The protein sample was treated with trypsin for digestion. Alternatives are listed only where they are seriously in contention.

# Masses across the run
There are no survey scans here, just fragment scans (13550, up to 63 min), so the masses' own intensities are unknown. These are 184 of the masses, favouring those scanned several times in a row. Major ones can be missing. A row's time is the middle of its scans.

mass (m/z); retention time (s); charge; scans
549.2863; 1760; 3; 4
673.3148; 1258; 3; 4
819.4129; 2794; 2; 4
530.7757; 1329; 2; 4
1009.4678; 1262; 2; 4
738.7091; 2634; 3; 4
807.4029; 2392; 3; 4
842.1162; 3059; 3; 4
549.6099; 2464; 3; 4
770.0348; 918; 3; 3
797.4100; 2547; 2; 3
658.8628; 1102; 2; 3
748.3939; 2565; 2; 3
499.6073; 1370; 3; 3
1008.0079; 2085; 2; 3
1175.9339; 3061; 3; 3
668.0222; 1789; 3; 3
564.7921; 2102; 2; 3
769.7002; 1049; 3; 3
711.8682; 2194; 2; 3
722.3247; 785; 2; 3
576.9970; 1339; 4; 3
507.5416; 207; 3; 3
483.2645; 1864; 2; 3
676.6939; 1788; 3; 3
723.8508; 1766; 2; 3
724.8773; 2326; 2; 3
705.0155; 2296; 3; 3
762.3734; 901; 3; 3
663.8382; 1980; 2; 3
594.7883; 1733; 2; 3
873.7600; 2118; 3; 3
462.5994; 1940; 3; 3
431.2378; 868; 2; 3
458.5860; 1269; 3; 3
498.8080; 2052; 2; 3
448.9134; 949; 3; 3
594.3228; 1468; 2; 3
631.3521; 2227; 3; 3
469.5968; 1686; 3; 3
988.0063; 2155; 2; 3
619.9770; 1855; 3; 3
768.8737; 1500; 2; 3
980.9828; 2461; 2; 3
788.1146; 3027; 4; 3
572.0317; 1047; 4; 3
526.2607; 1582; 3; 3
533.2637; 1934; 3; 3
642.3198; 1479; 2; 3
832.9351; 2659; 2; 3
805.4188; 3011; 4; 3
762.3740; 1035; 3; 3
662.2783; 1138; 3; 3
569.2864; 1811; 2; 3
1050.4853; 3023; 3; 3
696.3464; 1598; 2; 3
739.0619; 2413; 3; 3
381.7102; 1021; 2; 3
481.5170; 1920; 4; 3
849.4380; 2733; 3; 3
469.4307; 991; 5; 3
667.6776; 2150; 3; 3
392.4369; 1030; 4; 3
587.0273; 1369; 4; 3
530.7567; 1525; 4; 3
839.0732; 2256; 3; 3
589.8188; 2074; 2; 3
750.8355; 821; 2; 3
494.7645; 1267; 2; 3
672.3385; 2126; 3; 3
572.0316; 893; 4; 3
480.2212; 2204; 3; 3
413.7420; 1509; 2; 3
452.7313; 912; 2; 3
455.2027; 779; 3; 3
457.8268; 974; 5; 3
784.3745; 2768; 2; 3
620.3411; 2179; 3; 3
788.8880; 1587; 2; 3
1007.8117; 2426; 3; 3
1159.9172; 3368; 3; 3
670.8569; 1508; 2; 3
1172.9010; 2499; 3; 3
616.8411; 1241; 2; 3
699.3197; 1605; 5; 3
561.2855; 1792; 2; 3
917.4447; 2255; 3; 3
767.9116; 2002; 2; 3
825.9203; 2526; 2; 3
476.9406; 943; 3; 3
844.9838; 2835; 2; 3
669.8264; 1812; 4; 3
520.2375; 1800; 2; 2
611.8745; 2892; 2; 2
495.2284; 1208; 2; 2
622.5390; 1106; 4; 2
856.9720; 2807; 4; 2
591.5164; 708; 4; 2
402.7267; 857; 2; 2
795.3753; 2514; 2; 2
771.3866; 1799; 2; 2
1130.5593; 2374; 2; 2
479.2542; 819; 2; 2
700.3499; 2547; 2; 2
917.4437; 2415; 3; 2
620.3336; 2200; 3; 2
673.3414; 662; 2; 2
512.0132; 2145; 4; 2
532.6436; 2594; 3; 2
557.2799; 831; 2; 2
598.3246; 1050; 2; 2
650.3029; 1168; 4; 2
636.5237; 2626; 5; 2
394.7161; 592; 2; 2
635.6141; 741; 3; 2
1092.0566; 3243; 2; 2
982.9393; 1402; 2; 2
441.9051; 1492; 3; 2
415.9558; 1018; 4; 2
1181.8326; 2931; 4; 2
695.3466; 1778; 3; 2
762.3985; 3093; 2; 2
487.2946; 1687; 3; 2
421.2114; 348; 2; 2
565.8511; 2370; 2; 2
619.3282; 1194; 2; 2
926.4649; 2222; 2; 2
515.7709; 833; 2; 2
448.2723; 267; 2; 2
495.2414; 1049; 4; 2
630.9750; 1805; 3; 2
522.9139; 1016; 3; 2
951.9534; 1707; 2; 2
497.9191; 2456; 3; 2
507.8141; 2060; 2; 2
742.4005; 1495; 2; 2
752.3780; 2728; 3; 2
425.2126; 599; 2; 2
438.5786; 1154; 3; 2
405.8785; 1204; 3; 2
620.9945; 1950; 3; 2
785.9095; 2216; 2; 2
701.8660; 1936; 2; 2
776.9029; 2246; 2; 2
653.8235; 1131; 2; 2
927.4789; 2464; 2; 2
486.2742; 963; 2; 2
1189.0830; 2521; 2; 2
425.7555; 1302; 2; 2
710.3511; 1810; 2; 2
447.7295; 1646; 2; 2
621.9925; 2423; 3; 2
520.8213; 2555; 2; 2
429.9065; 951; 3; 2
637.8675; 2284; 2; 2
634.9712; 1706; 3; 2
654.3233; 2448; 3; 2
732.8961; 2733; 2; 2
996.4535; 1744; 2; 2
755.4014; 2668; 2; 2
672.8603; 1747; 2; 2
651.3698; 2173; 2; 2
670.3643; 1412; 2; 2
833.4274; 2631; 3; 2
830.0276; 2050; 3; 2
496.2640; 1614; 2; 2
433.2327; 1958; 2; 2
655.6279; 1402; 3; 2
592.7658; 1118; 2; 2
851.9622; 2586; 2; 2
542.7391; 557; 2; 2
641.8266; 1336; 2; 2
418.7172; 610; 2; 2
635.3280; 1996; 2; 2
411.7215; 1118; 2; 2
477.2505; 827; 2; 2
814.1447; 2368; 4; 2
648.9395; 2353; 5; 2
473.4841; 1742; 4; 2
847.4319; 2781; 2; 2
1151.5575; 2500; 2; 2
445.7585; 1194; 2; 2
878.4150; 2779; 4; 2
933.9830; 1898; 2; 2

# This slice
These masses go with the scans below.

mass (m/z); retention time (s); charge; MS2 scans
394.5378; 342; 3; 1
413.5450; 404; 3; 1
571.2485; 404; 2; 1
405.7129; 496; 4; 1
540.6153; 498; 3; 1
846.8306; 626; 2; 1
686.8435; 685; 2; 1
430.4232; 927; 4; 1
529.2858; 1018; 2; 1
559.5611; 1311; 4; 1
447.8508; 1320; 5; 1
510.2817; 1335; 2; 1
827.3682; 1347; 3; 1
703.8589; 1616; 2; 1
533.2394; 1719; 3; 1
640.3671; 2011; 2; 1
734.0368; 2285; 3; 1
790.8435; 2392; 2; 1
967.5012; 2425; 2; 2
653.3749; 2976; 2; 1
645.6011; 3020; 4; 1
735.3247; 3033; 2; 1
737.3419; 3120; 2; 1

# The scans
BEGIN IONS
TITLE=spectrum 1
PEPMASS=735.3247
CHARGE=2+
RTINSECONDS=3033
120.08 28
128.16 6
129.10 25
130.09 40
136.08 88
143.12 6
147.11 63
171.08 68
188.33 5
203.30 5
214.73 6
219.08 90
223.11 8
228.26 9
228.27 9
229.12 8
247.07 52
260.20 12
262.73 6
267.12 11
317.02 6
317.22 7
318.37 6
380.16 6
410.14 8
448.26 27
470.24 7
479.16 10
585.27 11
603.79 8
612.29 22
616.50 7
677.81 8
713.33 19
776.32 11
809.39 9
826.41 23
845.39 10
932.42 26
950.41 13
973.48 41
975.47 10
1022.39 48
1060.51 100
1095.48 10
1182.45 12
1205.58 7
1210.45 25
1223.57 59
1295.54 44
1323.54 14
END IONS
Candidate sequences:
1. DMYSFLQDMGLK with a sodium ion in place of a proton (+21.982 Da); the site is not settled (confidence 90%)
Peak labels:
ion	m/z
y_1	147.11
y_2	260.20
y_3	317.22
y_4	448.26
y_5	585.27
y_6	713.33
y_7	826.41
y_8	973.48
y_9	1060.51
y_10	1223.57
y_10++	612.29
y_11++	677.81
b_2	247.07
b_3	410.14
b_8	1022.39
b_10	1210.45
b_11	1323.54
y_1-H2O	129.10
y_1-NH3	130.09
y_7-NH3	809.39
b_4-H2O	479.16
a_2	219.08
a_10	1182.45
a_11	1295.54
Imm-F	120.08
Imm-Y	136.08

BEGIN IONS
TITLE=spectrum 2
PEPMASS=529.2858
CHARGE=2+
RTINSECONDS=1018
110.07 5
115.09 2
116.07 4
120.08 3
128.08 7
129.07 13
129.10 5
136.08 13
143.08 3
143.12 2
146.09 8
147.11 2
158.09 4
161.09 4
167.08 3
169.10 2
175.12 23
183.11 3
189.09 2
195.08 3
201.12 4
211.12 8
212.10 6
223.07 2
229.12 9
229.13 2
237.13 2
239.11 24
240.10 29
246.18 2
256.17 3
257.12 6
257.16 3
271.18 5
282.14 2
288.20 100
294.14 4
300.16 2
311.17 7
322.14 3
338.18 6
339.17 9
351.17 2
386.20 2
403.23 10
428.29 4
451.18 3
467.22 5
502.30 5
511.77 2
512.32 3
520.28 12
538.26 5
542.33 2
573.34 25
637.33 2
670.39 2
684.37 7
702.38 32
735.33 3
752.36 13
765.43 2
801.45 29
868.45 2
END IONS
Candidate sequences: not identified

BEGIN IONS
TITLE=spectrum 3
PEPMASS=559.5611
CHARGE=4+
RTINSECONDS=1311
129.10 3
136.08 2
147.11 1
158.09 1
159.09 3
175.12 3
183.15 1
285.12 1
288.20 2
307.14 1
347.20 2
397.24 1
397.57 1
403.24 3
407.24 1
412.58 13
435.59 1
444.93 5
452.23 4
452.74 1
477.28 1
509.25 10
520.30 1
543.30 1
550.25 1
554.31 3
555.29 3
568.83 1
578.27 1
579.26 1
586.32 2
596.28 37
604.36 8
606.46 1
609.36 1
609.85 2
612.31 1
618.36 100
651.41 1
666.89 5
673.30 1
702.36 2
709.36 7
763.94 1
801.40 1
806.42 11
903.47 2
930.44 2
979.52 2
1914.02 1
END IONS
Candidate sequences:
1. KKEEAPSLRPVPPPISGGGYR (confidence 99%)
Peak labels:
ion	m/z
y_1	175.12
y_4	452.23
y_5	509.25
y_6	596.28
y_7	709.36
y_8	806.42
y_9	903.47
b_2++	129.10
b_5	586.32
b_9++	520.30
b_9+++	347.20
b_11++	618.36
b_11+++	412.58
b_12++	666.89
b_12+++	444.93
b_13+++	477.28
b_14++	763.94
y_1-NH3	158.09
y_6-H2O	578.27
y_6-NH3	579.26
b_11-H2O++	609.36
b_11-NH3++	609.85
Imm-Y	136.08

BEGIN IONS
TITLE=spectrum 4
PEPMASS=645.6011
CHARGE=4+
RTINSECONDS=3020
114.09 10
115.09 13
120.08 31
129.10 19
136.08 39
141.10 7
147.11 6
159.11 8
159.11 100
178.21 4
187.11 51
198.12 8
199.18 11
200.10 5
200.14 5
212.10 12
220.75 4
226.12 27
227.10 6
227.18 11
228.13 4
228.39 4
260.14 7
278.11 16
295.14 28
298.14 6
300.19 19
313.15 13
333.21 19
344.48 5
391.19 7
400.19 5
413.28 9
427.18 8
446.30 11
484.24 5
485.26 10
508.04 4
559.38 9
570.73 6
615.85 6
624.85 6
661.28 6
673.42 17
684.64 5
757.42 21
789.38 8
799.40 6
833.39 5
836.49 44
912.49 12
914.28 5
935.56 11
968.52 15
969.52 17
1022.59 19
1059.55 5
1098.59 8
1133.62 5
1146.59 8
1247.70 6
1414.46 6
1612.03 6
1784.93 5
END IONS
Candidate sequences:
1. SVLLMKPEAEFSPQSVYNLLSVK (confidence 99%)
Peak labels:
ion	m/z
y_1	147.11
y_3	333.21
y_4	446.30
y_5	559.38
y_6	673.42
y_7	836.49
y_8	935.56
y_9	1022.59
y_11	1247.70
b_2	187.11
b_3	300.19
b_4	413.28
b_10	1098.59
y_1-H2O	129.10
y_10-NH3	1133.62
y_11-NH3++	615.85
a_2	159.11
internal PQ-CO	198.12
internal LL-CO	199.18
internal NL-CO	200.14
internal PQ	226.12
internal PE	227.10
internal LL	227.18
internal NL	228.13
internal MK	260.14
internal YN	278.11
internal SPQ-H2O	295.14
internal PEA	298.14
internal SPQ	313.15
internal PEAE	427.18
internal PEAEFS	661.28
Imm-F	120.08
Imm-Y	136.08

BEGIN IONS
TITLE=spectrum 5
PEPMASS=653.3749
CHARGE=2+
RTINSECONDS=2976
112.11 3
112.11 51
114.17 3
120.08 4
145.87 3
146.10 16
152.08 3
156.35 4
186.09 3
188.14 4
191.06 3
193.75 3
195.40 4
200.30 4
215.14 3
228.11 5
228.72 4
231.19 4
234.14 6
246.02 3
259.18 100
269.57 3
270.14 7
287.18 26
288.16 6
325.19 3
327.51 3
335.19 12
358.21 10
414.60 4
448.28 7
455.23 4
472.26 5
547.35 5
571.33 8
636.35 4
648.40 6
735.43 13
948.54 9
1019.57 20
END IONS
Candidate sequences:
1. (+26)-FLANVSTVLTSK (confidence 85%)
Peak labels:
ion	m/z
y_2	234.14
y_3	335.19
y_4	448.28
y_5	547.35
y_6	648.40
y_7	735.43
y_9	948.54
y_10	1019.57
b_2	287.18
b_3	358.21
b_4	472.26
b_5	571.33
b_4-NH3	455.23
a_1	146.10
a_2	259.18
internal AN	186.09
internal VST-H2O	270.14
internal VST	288.16
Imm-F	120.08

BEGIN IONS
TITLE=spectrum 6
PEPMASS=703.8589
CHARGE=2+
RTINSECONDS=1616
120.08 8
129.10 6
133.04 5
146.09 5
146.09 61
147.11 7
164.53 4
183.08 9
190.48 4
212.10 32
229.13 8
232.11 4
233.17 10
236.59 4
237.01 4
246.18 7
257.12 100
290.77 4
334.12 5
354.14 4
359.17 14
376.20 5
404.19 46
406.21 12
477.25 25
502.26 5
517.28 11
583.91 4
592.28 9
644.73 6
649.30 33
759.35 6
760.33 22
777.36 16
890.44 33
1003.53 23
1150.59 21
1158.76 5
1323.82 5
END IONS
Candidate sequences:
1. (cam)-AQFILQGDAC(cam)VK (confidence 75%)
Peak labels:
ion	m/z
y_1	147.11
y_2	246.18
y_3	406.21
y_4	477.25
y_5	592.28
y_6	649.30
y_7	777.36
y_8	890.44
y_9	1003.53
y_9++	502.26
y_10	1150.59
b_2	257.12
b_3	404.19
b_4	517.28
y_1-H2O	129.10
y_7-H2O	759.35
y_7-NH3	760.33
a_2	229.13
a_3	376.20
Imm-F	120.08
Imm-C(cam)	133.04

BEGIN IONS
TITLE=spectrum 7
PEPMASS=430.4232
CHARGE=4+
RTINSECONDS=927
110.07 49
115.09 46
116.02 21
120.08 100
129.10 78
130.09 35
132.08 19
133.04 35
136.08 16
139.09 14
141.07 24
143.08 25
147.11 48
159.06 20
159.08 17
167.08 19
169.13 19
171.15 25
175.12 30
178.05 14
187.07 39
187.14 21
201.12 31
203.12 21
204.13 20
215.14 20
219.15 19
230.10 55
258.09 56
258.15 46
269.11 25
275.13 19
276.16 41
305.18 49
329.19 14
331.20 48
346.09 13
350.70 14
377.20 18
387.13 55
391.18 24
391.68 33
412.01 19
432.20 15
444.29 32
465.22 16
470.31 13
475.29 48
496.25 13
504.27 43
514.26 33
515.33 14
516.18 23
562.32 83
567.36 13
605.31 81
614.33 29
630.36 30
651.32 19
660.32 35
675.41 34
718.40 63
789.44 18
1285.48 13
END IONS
Candidate sequences:
1. (+26)-C(cam)AEENC(cam)FMHHTEK (confidence 90%)
Peak labels:
ion	m/z
y_1	147.11
y_2	276.16
y_3	377.20
y_4	514.26
y_5	651.32
y_6++	391.68
y_7++	465.22
b_2	258.09
b_3	387.13
b_4	516.18
y_1-H2O	129.10
y_1-NH3	130.09
y_2-H2O	258.15
y_4-H2O	496.25
a_1	159.06
a_2	230.10
Imm-H	110.07
Imm-F	120.08
Imm-C(cam)	133.04

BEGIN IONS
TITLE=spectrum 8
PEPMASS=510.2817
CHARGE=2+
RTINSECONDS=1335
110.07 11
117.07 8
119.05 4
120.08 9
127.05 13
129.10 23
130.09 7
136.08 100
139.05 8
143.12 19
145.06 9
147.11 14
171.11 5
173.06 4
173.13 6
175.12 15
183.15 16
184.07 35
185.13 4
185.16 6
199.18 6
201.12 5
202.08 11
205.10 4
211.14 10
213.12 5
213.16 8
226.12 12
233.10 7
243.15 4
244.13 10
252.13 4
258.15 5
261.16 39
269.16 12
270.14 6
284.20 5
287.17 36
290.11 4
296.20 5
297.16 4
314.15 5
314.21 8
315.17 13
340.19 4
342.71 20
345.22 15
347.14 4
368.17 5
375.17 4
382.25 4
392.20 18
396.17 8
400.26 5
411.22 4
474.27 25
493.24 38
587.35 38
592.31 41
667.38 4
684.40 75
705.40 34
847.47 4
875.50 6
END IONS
Candidate sequences:
1. GSGLIVTMNK (confidence 99%)
Peak labels:
ion	m/z
y_1	147.11
y_2	261.16
y_3	392.20
y_4	493.24
y_5	592.31
y_6	705.40
y_8	875.50
b_2	145.06
b_3	202.08
b_4	315.17
y_1-H2O	129.10
y_1-NH3	130.09
y_2-H2O	243.15
y_2-NH3	244.13
y_3-NH3	375.17
b_2-H2O	127.05
b_3-H2O	184.07
b_4-H2O	297.16
a_2	117.07
a_4	287.17
internal SGL	258.15
internal GLI	284.20
internal IVT-H2O	296.20
internal IVT	314.21
internal TMN	347.14

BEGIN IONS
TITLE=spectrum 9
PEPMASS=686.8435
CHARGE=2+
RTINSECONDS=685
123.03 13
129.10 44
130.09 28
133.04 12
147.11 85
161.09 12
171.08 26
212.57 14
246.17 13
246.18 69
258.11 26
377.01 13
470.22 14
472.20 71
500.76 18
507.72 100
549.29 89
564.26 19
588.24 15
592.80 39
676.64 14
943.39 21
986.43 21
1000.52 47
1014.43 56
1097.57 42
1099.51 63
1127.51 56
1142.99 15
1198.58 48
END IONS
Candidate sequences:
1. STSPPNHAEAIVK with a sodium ion in place of a proton (+21.982 Da); the site is not settled (confidence 90%)
Peak labels:
ion	m/z
y_1	147.11
y_2	246.18
y_9	1000.52
y_9++	500.76
y_10	1097.57
y_10++	549.29
y_11++	592.80
b_9	943.39
b_9++	472.20
b_10	1014.43
b_10++	507.72
b_11	1127.51
b_11++	564.26
y_1-H2O	129.10
y_1-NH3	130.09
b_2-H2O	171.08
b_3-H2O	258.11
a_2	161.09
a_10	986.43
a_11	1099.51

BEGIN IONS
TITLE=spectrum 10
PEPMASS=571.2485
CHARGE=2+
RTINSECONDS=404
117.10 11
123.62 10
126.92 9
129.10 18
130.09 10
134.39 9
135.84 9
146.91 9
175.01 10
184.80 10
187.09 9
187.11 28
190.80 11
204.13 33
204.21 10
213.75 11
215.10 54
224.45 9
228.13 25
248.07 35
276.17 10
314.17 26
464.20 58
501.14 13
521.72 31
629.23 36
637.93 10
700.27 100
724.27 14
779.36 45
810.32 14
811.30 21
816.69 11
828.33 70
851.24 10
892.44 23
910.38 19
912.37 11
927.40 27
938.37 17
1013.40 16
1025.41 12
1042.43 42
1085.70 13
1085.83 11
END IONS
Candidate sequences:
1. VDVQAGGC(cam)EGK plus a sodium ion in place of a proton (+21.982 Da), site not determined (confidence 90%)
Peak labels:
ion	m/z
y_2	204.13
y_6	629.23
y_7	700.27
y_8	828.33
y_9	927.40
y_9++	464.20
y_10	1042.43
y_10++	521.72
b_2	215.10
b_3	314.17
b_9	938.37
y_1-H2O	129.10
y_1-NH3	130.09
y_8-H2O	810.32
y_8-NH3	811.30
y_9-NH3	910.38
y_10-NH3	1025.41
a_2	187.11
internal VQ	228.13

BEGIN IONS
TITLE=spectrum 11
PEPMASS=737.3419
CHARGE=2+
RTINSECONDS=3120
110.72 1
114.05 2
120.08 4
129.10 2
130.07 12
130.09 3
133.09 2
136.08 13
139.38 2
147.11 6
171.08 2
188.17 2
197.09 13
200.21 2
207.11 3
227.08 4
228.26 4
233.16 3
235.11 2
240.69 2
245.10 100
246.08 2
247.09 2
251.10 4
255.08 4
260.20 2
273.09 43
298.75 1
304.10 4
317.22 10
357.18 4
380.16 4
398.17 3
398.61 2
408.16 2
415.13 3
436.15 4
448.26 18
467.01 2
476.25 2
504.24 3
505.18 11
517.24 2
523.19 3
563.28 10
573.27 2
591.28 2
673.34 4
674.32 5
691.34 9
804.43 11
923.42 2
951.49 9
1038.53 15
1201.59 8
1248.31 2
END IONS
Compared with scan 1, the neutral mass is about 4.03 Da heavier. The peaks in common include scan 1's y_1, y_2, y_3 and y_4.
Candidate sequences:
1. (+26)-DMYSFLQDMGLK (confidence 80%)
Peak labels:
ion	m/z
y_1	147.11
y_2	260.20
y_3	317.22
y_4	448.26
y_5	563.28
y_6	691.34
y_7	804.43
y_8	951.49
y_8++	476.25
y_9	1038.53
y_10	1201.59
b_2	273.09
b_3	436.15
b_4	523.19
y_1-H2O	129.10
y_1-NH3	130.09
y_6-H2O	673.34
y_6-NH3	674.32
b_2-H2O	255.08
b_4-H2O	505.18
a_1	114.05
a_2	245.10
a_3	408.16
internal SF-CO	207.11
internal SF	235.11
internal YS	251.10
internal DMG	304.10
internal LQD	357.18
internal YSF-H2O	380.16
internal YSF	398.17
internal FLQD	504.24
Imm-F	120.08
Imm-Y	136.08

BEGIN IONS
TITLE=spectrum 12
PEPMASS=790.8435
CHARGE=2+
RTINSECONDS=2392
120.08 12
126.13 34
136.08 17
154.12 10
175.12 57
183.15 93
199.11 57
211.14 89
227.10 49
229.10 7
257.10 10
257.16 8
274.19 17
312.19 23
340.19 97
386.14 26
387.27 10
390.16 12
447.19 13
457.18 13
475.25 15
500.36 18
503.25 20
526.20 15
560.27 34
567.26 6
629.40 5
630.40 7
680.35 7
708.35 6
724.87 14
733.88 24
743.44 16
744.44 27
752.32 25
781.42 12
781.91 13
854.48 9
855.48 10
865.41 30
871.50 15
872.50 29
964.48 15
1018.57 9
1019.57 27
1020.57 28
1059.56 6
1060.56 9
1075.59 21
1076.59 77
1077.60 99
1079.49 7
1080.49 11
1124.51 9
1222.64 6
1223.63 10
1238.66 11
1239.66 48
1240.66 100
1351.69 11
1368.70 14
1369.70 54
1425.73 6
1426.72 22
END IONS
Candidate sequences:
1. C(pyrocam)LEAC(cam)VISEETMR (confidence 40%)
Peak labels:
ion	m/z
y_1	175.12
y_6	752.32
y_7	865.41
y_8	964.48
y_9	1124.51
b_2	257.10
b_3	386.14
b_4	457.18
a_2	229.10

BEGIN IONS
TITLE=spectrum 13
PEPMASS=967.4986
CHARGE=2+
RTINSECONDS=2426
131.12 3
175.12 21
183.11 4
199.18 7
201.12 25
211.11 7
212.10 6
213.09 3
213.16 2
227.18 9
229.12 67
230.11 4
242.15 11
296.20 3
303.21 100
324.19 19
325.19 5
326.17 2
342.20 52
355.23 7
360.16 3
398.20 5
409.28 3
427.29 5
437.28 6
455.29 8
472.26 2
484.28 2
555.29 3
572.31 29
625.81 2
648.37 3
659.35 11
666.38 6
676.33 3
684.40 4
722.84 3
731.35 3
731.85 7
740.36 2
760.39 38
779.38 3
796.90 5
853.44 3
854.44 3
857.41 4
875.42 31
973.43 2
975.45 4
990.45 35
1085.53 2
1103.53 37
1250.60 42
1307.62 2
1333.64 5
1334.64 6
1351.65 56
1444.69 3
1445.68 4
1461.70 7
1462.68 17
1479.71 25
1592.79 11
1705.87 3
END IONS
Candidate sequences:
1. EVLLQTFLDDTSPGDKR (confidence 99%)
Peak labels:
ion	m/z
y_1	175.12
y_2	303.21
y_5	572.31
y_6	659.35
y_7	760.39
y_8	875.42
y_9	990.45
y_10	1103.53
y_11	1250.60
y_11++	625.81
y_12	1351.65
y_12++	676.33
y_13	1479.71
y_13++	740.36
y_14	1592.79
y_14++	796.90
y_15	1705.87
y_15++	853.44
b_2	229.12
b_3	342.20
b_4	455.29
b_6	684.40
y_5-NH3	555.29
y_8-H2O	857.41
y_9-NH3	973.43
y_10-H2O	1085.53
y_12-H2O	1333.64
y_13-H2O	1461.70
y_13-NH3	1462.68
y_13-H2O++	731.35
y_13-NH3++	731.85
b_2-H2O	211.11
b_3-H2O	324.19
b_4-H2O	437.28
b_6-H2O	666.38
a_2	201.12
a_4	427.29
internal LL-CO	199.18
internal QT-H2O	212.10
internal VL	213.16
internal LL	227.18
internal QT	230.11
internal LQ	242.15
internal LLQ	355.23
internal PGDK	398.20
y_12-H2O isotope	1334.64

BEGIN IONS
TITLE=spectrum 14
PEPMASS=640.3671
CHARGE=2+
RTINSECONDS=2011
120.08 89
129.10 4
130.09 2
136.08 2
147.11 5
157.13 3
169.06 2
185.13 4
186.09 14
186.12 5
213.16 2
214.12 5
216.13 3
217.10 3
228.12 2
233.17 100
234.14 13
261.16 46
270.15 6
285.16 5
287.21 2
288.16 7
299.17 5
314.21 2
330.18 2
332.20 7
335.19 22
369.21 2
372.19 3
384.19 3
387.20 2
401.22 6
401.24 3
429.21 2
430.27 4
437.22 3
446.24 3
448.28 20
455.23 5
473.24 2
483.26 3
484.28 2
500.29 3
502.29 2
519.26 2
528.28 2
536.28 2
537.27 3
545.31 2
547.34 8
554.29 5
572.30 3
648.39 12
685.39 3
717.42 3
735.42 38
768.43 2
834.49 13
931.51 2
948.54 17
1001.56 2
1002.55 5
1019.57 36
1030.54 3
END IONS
Compared with scan 5, this peptide measures about 26.02 Da lighter. Shared peaks include scan 5's y_2, y_3, y_4, y_5, y_6, y_7, y_9 and y_10. Shifted by that mass: scan 5's b_2 to 261.16, b_3 to 332.20, b_4 to 446.24, b_5 to 545.31.
Candidate sequences:
1. FLANVSTVLTSK (confidence 99%)
Peak labels:
ion	m/z
y_1	147.11
y_2	234.14
y_3	335.19
y_4	448.28
y_5	547.34
y_6	648.39
y_7	735.42
y_8	834.49
y_9	948.54
y_10	1019.57
b_2	261.16
b_3	332.20
b_4	446.24
b_5	545.31
y_1-H2O	129.10
y_1-NH3	130.09
y_2-H2O	216.13
y_4-H2O	430.27
y_7-H2O	717.42
y_9-NH3	931.51
y_10-H2O	1001.56
y_10-NH3	1002.55
b_4-NH3	429.21
b_5-NH3	528.28
a_2	233.17
internal LA-CO	157.13
internal LA	185.13
internal AN	186.09
internal NV-CO	186.12
internal VL	213.16
internal NV	214.12
internal VST-H2O	270.15
internal ANV	285.16
internal VST	288.16
internal LAN	299.17
internal TVL	314.21
internal ANVS	372.19
internal STVL	401.24
Imm-F	120.08

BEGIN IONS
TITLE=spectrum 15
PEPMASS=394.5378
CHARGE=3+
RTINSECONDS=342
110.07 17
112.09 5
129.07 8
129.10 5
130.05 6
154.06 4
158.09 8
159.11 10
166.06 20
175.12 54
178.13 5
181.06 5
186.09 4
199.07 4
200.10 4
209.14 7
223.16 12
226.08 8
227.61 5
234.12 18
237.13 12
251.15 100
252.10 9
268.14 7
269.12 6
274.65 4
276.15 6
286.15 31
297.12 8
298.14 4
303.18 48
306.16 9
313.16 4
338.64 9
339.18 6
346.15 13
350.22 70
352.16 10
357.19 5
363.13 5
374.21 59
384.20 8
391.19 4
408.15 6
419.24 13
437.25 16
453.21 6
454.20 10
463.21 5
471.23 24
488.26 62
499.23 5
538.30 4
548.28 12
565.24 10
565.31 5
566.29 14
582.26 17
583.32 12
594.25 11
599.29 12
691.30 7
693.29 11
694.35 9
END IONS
Candidate sequences:
1. LHVSEQNAQR (confidence 99%)
Peak labels:
ion	m/z
y_1	175.12
y_2	303.18
y_3	374.21
y_4	488.26
b_2	251.15
b_3	350.22
b_4	437.25
b_5	566.29
b_6	694.35
y_1-NH3	158.09
y_2-NH3	286.15
y_3-NH3	357.19
y_4-NH3	471.23
y_5-NH3	599.29
b_4-H2O	419.24
b_5-H2O	548.28
b_5-H2O++	274.65
a_2	223.16
a_5	538.30
internal NA	186.09
internal AQ	200.10
internal HV-CO	209.14
internal HV	237.13
internal HVSE	453.21
Imm-H	110.07
Imm-R-NH3	112.09

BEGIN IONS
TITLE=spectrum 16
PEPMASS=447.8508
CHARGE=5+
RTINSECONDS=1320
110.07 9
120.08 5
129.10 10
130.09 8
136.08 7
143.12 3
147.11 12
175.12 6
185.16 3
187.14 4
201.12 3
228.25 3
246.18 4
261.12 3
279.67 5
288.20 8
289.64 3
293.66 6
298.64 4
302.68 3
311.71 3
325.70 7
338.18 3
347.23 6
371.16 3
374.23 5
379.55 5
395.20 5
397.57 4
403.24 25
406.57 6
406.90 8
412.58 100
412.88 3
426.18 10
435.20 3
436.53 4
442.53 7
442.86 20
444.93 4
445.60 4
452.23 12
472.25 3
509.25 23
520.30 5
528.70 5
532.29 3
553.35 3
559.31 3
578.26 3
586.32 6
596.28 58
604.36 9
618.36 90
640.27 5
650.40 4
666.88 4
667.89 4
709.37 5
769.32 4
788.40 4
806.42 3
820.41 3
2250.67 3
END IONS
The same neutral mass as scan 3, in a different charge state and at about the same time. The peaks in common include that scan's b_12++, b_12+++, y_1, y_4, y_5, y_6, y_7 and y_8.
Candidate sequences:
1. KKEEAPSLRPVPPPISGGGYR (confidence 99%)
Peak labels:
ion	m/z
y_1	175.12
y_2	338.18
y_3	395.20
y_4	452.23
y_5	509.25
y_6	596.28
y_6++	298.64
y_7	709.37
y_8	806.42
b_2++	129.10
b_5	586.32
b_5++	293.66
b_9++	520.30
b_10+++	379.55
b_11++	618.36
b_11+++	412.58
b_12++	666.88
b_12+++	444.93
y_4-NH3	435.20
y_6-H2O	578.26
y_6-H2O++	289.64
y_8-H2O	788.40
internal SL	201.12
internal PSLRPV	650.40
Imm-Y	136.08

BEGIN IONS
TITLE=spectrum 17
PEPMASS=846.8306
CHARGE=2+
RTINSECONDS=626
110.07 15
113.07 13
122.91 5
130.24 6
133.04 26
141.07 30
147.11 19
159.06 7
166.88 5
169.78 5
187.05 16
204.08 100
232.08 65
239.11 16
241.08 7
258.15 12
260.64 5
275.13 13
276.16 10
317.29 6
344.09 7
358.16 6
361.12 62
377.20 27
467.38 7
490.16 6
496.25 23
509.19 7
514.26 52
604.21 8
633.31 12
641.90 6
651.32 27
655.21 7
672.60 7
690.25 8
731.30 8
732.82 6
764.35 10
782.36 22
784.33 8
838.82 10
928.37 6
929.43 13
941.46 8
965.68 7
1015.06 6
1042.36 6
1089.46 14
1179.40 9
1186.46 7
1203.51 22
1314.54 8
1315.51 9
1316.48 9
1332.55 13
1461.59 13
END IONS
Relative to scan 7, this peptide measures about 26.02 Da lighter. The peaks in common include that scan's y_1, y_2, y_3, y_4 and y_5. Shifted by that mass: that scan's b_2 to 232.08, b_3 to 361.12, b_4 to 490.16.
Candidate sequences:
1. C(cam)AEENC(cam)FMHHTEK (confidence 99%)
Peak labels:
ion	m/z
y_1	147.11
y_2	276.16
y_3	377.20
y_4	514.26
y_5	651.32
y_6	782.36
y_7	929.43
y_8	1089.46
y_9	1203.51
y_10	1332.55
y_11	1461.59
y_11++	731.30
b_2	232.08
b_3	361.12
b_4	490.16
b_5	604.21
b_9	1179.40
y_2-H2O	258.15
y_4-H2O	496.25
y_5-H2O	633.31
y_6-H2O	764.35
y_10-H2O	1314.54
y_10-NH3	1315.51
a_1	133.04
a_2	204.08
internal HT	239.11
internal HH	275.13
Imm-H	110.07

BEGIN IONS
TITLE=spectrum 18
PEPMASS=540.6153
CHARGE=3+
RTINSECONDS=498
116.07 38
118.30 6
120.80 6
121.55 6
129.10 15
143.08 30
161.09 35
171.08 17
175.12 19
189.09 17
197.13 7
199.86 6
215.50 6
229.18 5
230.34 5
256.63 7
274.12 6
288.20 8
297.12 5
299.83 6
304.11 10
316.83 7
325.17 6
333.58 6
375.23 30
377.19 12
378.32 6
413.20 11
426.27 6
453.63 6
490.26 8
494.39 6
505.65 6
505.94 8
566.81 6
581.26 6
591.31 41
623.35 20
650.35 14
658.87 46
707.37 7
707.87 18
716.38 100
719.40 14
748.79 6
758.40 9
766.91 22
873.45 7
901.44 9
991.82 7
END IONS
Candidate sequences:
1. STDALRQEKTDTVR (confidence 99%)
Peak labels:
ion	m/z
y_1	175.12
y_3	375.23
y_4	490.26
y_5	591.31
y_6	719.40
y_9++	566.81
y_10++	623.35
y_11++	658.87
y_12++	716.38
y_13++	766.91
b_2	189.09
b_3	304.11
b_8	901.44
y_11-NH3++	650.35
y_12-H2O++	707.37
y_12-NH3++	707.87
y_13-NH3++	758.40
b_2-H2O	171.08
a_2	161.09

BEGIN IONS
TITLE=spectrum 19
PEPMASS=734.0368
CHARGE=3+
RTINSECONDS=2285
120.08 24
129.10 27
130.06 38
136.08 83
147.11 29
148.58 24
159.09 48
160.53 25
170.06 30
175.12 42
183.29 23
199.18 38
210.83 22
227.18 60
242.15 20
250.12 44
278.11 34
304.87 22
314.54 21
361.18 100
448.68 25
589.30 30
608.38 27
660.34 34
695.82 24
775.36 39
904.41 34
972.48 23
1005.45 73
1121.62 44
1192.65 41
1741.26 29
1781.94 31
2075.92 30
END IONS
Candidate sequences: no reliable match

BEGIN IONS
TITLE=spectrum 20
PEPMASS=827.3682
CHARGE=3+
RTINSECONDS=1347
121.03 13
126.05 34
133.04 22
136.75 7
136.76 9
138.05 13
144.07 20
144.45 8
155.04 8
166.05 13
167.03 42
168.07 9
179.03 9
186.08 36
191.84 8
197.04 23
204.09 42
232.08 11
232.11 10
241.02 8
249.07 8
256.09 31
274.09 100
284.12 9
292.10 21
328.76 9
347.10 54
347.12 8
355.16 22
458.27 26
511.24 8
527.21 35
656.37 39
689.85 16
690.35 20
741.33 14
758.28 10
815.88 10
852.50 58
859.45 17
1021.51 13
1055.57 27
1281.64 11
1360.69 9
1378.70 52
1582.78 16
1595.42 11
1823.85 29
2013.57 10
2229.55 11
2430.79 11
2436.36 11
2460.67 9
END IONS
Candidate sequences: not identified

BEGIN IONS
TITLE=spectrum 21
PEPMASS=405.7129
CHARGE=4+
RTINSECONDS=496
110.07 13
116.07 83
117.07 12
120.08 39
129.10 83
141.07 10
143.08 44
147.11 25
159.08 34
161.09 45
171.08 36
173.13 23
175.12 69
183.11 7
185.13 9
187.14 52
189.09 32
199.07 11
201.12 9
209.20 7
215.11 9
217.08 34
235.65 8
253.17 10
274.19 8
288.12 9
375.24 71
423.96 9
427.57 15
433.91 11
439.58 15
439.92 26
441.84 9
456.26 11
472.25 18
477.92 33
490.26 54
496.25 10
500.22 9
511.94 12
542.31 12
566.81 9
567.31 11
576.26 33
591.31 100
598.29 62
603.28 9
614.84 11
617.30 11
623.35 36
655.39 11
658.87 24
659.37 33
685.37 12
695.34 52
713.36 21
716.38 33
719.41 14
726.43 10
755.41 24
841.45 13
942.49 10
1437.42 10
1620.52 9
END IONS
The same neutral mass as scan 18, at another charge and at about the same time. Recurring here: scan 18's y_3, y_4, y_5, y_6, y_9++, y_10++, y_11++ and y_12++.
Candidate sequences:
1. STDALRQEKTDTVR (confidence 99%)
Peak labels:
ion	m/z
y_1	175.12
y_2	274.19
y_3	375.24
y_4	490.26
y_5	591.31
y_6	719.41
y_9++	566.81
y_10++	623.35
y_11++	658.87
y_11+++	439.58
y_12++	716.38
y_12+++	477.92
b_2	189.09
y_4-H2O	472.25
y_10-NH3++	614.84
b_2-H2O	171.08
a_2	161.09
internal TDA	288.12
internal DALR	456.26
internal RQEK	542.31
y_9++ isotope	567.31
y_11++ isotope	659.37

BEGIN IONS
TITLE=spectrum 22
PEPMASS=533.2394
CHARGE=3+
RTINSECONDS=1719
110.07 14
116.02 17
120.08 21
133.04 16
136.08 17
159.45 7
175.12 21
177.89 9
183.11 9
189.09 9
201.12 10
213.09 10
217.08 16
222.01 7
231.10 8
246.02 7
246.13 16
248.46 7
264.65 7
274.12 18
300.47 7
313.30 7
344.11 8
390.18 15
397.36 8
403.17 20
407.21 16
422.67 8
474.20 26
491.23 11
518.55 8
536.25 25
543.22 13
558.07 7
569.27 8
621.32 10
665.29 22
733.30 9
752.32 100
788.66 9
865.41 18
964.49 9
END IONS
Candidate sequences:
1. C(cam)LEAC(cam)VISEETMR (confidence 99%)
Peak labels:
ion	m/z
y_1	175.12
y_3	407.21
y_4	536.25
y_5	665.29
y_6	752.32
y_7	865.41
b_2	274.12
b_3	403.17
b_4	474.20
b_6	733.30
y_3-NH3	390.18
a_1	133.04
a_2	246.13
internal IS-H2O	183.11
internal SE-CO	189.09
internal IS	201.12
internal ET-H2O	213.09
internal SE	217.08
internal ET	231.10

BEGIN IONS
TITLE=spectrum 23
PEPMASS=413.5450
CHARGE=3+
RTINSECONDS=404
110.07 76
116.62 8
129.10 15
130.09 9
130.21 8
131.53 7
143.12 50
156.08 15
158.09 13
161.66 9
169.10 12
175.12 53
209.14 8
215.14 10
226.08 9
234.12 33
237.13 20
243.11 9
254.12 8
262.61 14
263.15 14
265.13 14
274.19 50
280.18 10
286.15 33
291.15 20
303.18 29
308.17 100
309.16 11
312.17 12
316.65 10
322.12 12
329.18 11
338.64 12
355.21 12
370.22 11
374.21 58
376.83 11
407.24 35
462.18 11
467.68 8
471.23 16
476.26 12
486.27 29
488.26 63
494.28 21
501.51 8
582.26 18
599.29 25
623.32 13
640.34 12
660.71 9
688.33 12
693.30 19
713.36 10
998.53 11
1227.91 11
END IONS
Compared with scan 15, this peptide measures about 57.02 Da heavier. The peaks in common include that scan's y_1, y_2, y_3 and y_4. Shifted by that mass: scan 15's b_2 to 308.17, b_3 to 407.24, b_4 to 494.28, b_5 to 623.32.
Candidate sequences:
1. (cam)-LHVSEQNAQR (confidence 50%)
2. LH(cam)VSEQNAQR (confidence 25%)
Too few site-determining ions to place the modification firmly.
Peak labels (first sequence):
ion	m/z
y_1	175.12
y_2	303.18
y_3	374.21
y_4	488.26
b_2	308.17
b_3	407.24
b_4	494.28
b_5	623.32
y_1-NH3	158.09
y_2-NH3	286.15
y_4-NH3	471.23
y_5-NH3	599.29
b_4-H2O	476.26
a_1	143.12
a_2	280.18
internal HV-CO	209.14
internal HV	237.13
internal QN	243.11
Imm-H	110.07

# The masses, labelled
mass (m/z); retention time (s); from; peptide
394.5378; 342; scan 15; LHVSEQNAQR
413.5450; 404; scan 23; (cam)-LHVSEQNAQR (uncertain)
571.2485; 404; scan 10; VDVQAGGC(cam)EGK plus a sodium ion in place of a proton (+21.982 Da), site not determined
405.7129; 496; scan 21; STDALRQEKTDTVR
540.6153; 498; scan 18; STDALRQEKTDTVR
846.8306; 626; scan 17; C(cam)AEENC(cam)FMHHTEK
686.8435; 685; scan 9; STSPPNHAEAIVK plus a sodium ion in place of a proton (+21.982 Da), site not determined
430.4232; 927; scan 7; (+26)-C(cam)AEENC(cam)FMHHTEK
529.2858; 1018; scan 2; unknown
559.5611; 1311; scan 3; KKEEAPSLRPVPPPISGGGYR
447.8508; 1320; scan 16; KKEEAPSLRPVPPPISGGGYR
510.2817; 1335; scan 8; GSGLIVTMNK
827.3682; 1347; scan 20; unknown
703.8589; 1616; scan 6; (cam)-AQFILQGDAC(cam)VK (uncertain)
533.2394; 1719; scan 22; C(cam)LEAC(cam)VISEETMR
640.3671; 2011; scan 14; FLANVSTVLTSK
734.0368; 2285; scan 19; unknown
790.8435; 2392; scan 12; C(pyrocam)LEAC(cam)VISEETMR (only a guess)
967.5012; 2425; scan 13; EVLLQTFLDDTSPGDKR
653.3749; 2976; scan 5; (+26)-FLANVSTVLTSK
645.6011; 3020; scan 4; SVLLMKPEAEFSPQSVYNLLSVK
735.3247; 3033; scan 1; DMYSFLQDMGLK, carrying a sodium ion in place of a proton (+21.982 Da) at an undetermined site
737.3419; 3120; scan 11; (+26)-DMYSFLQDMGLK (uncertain)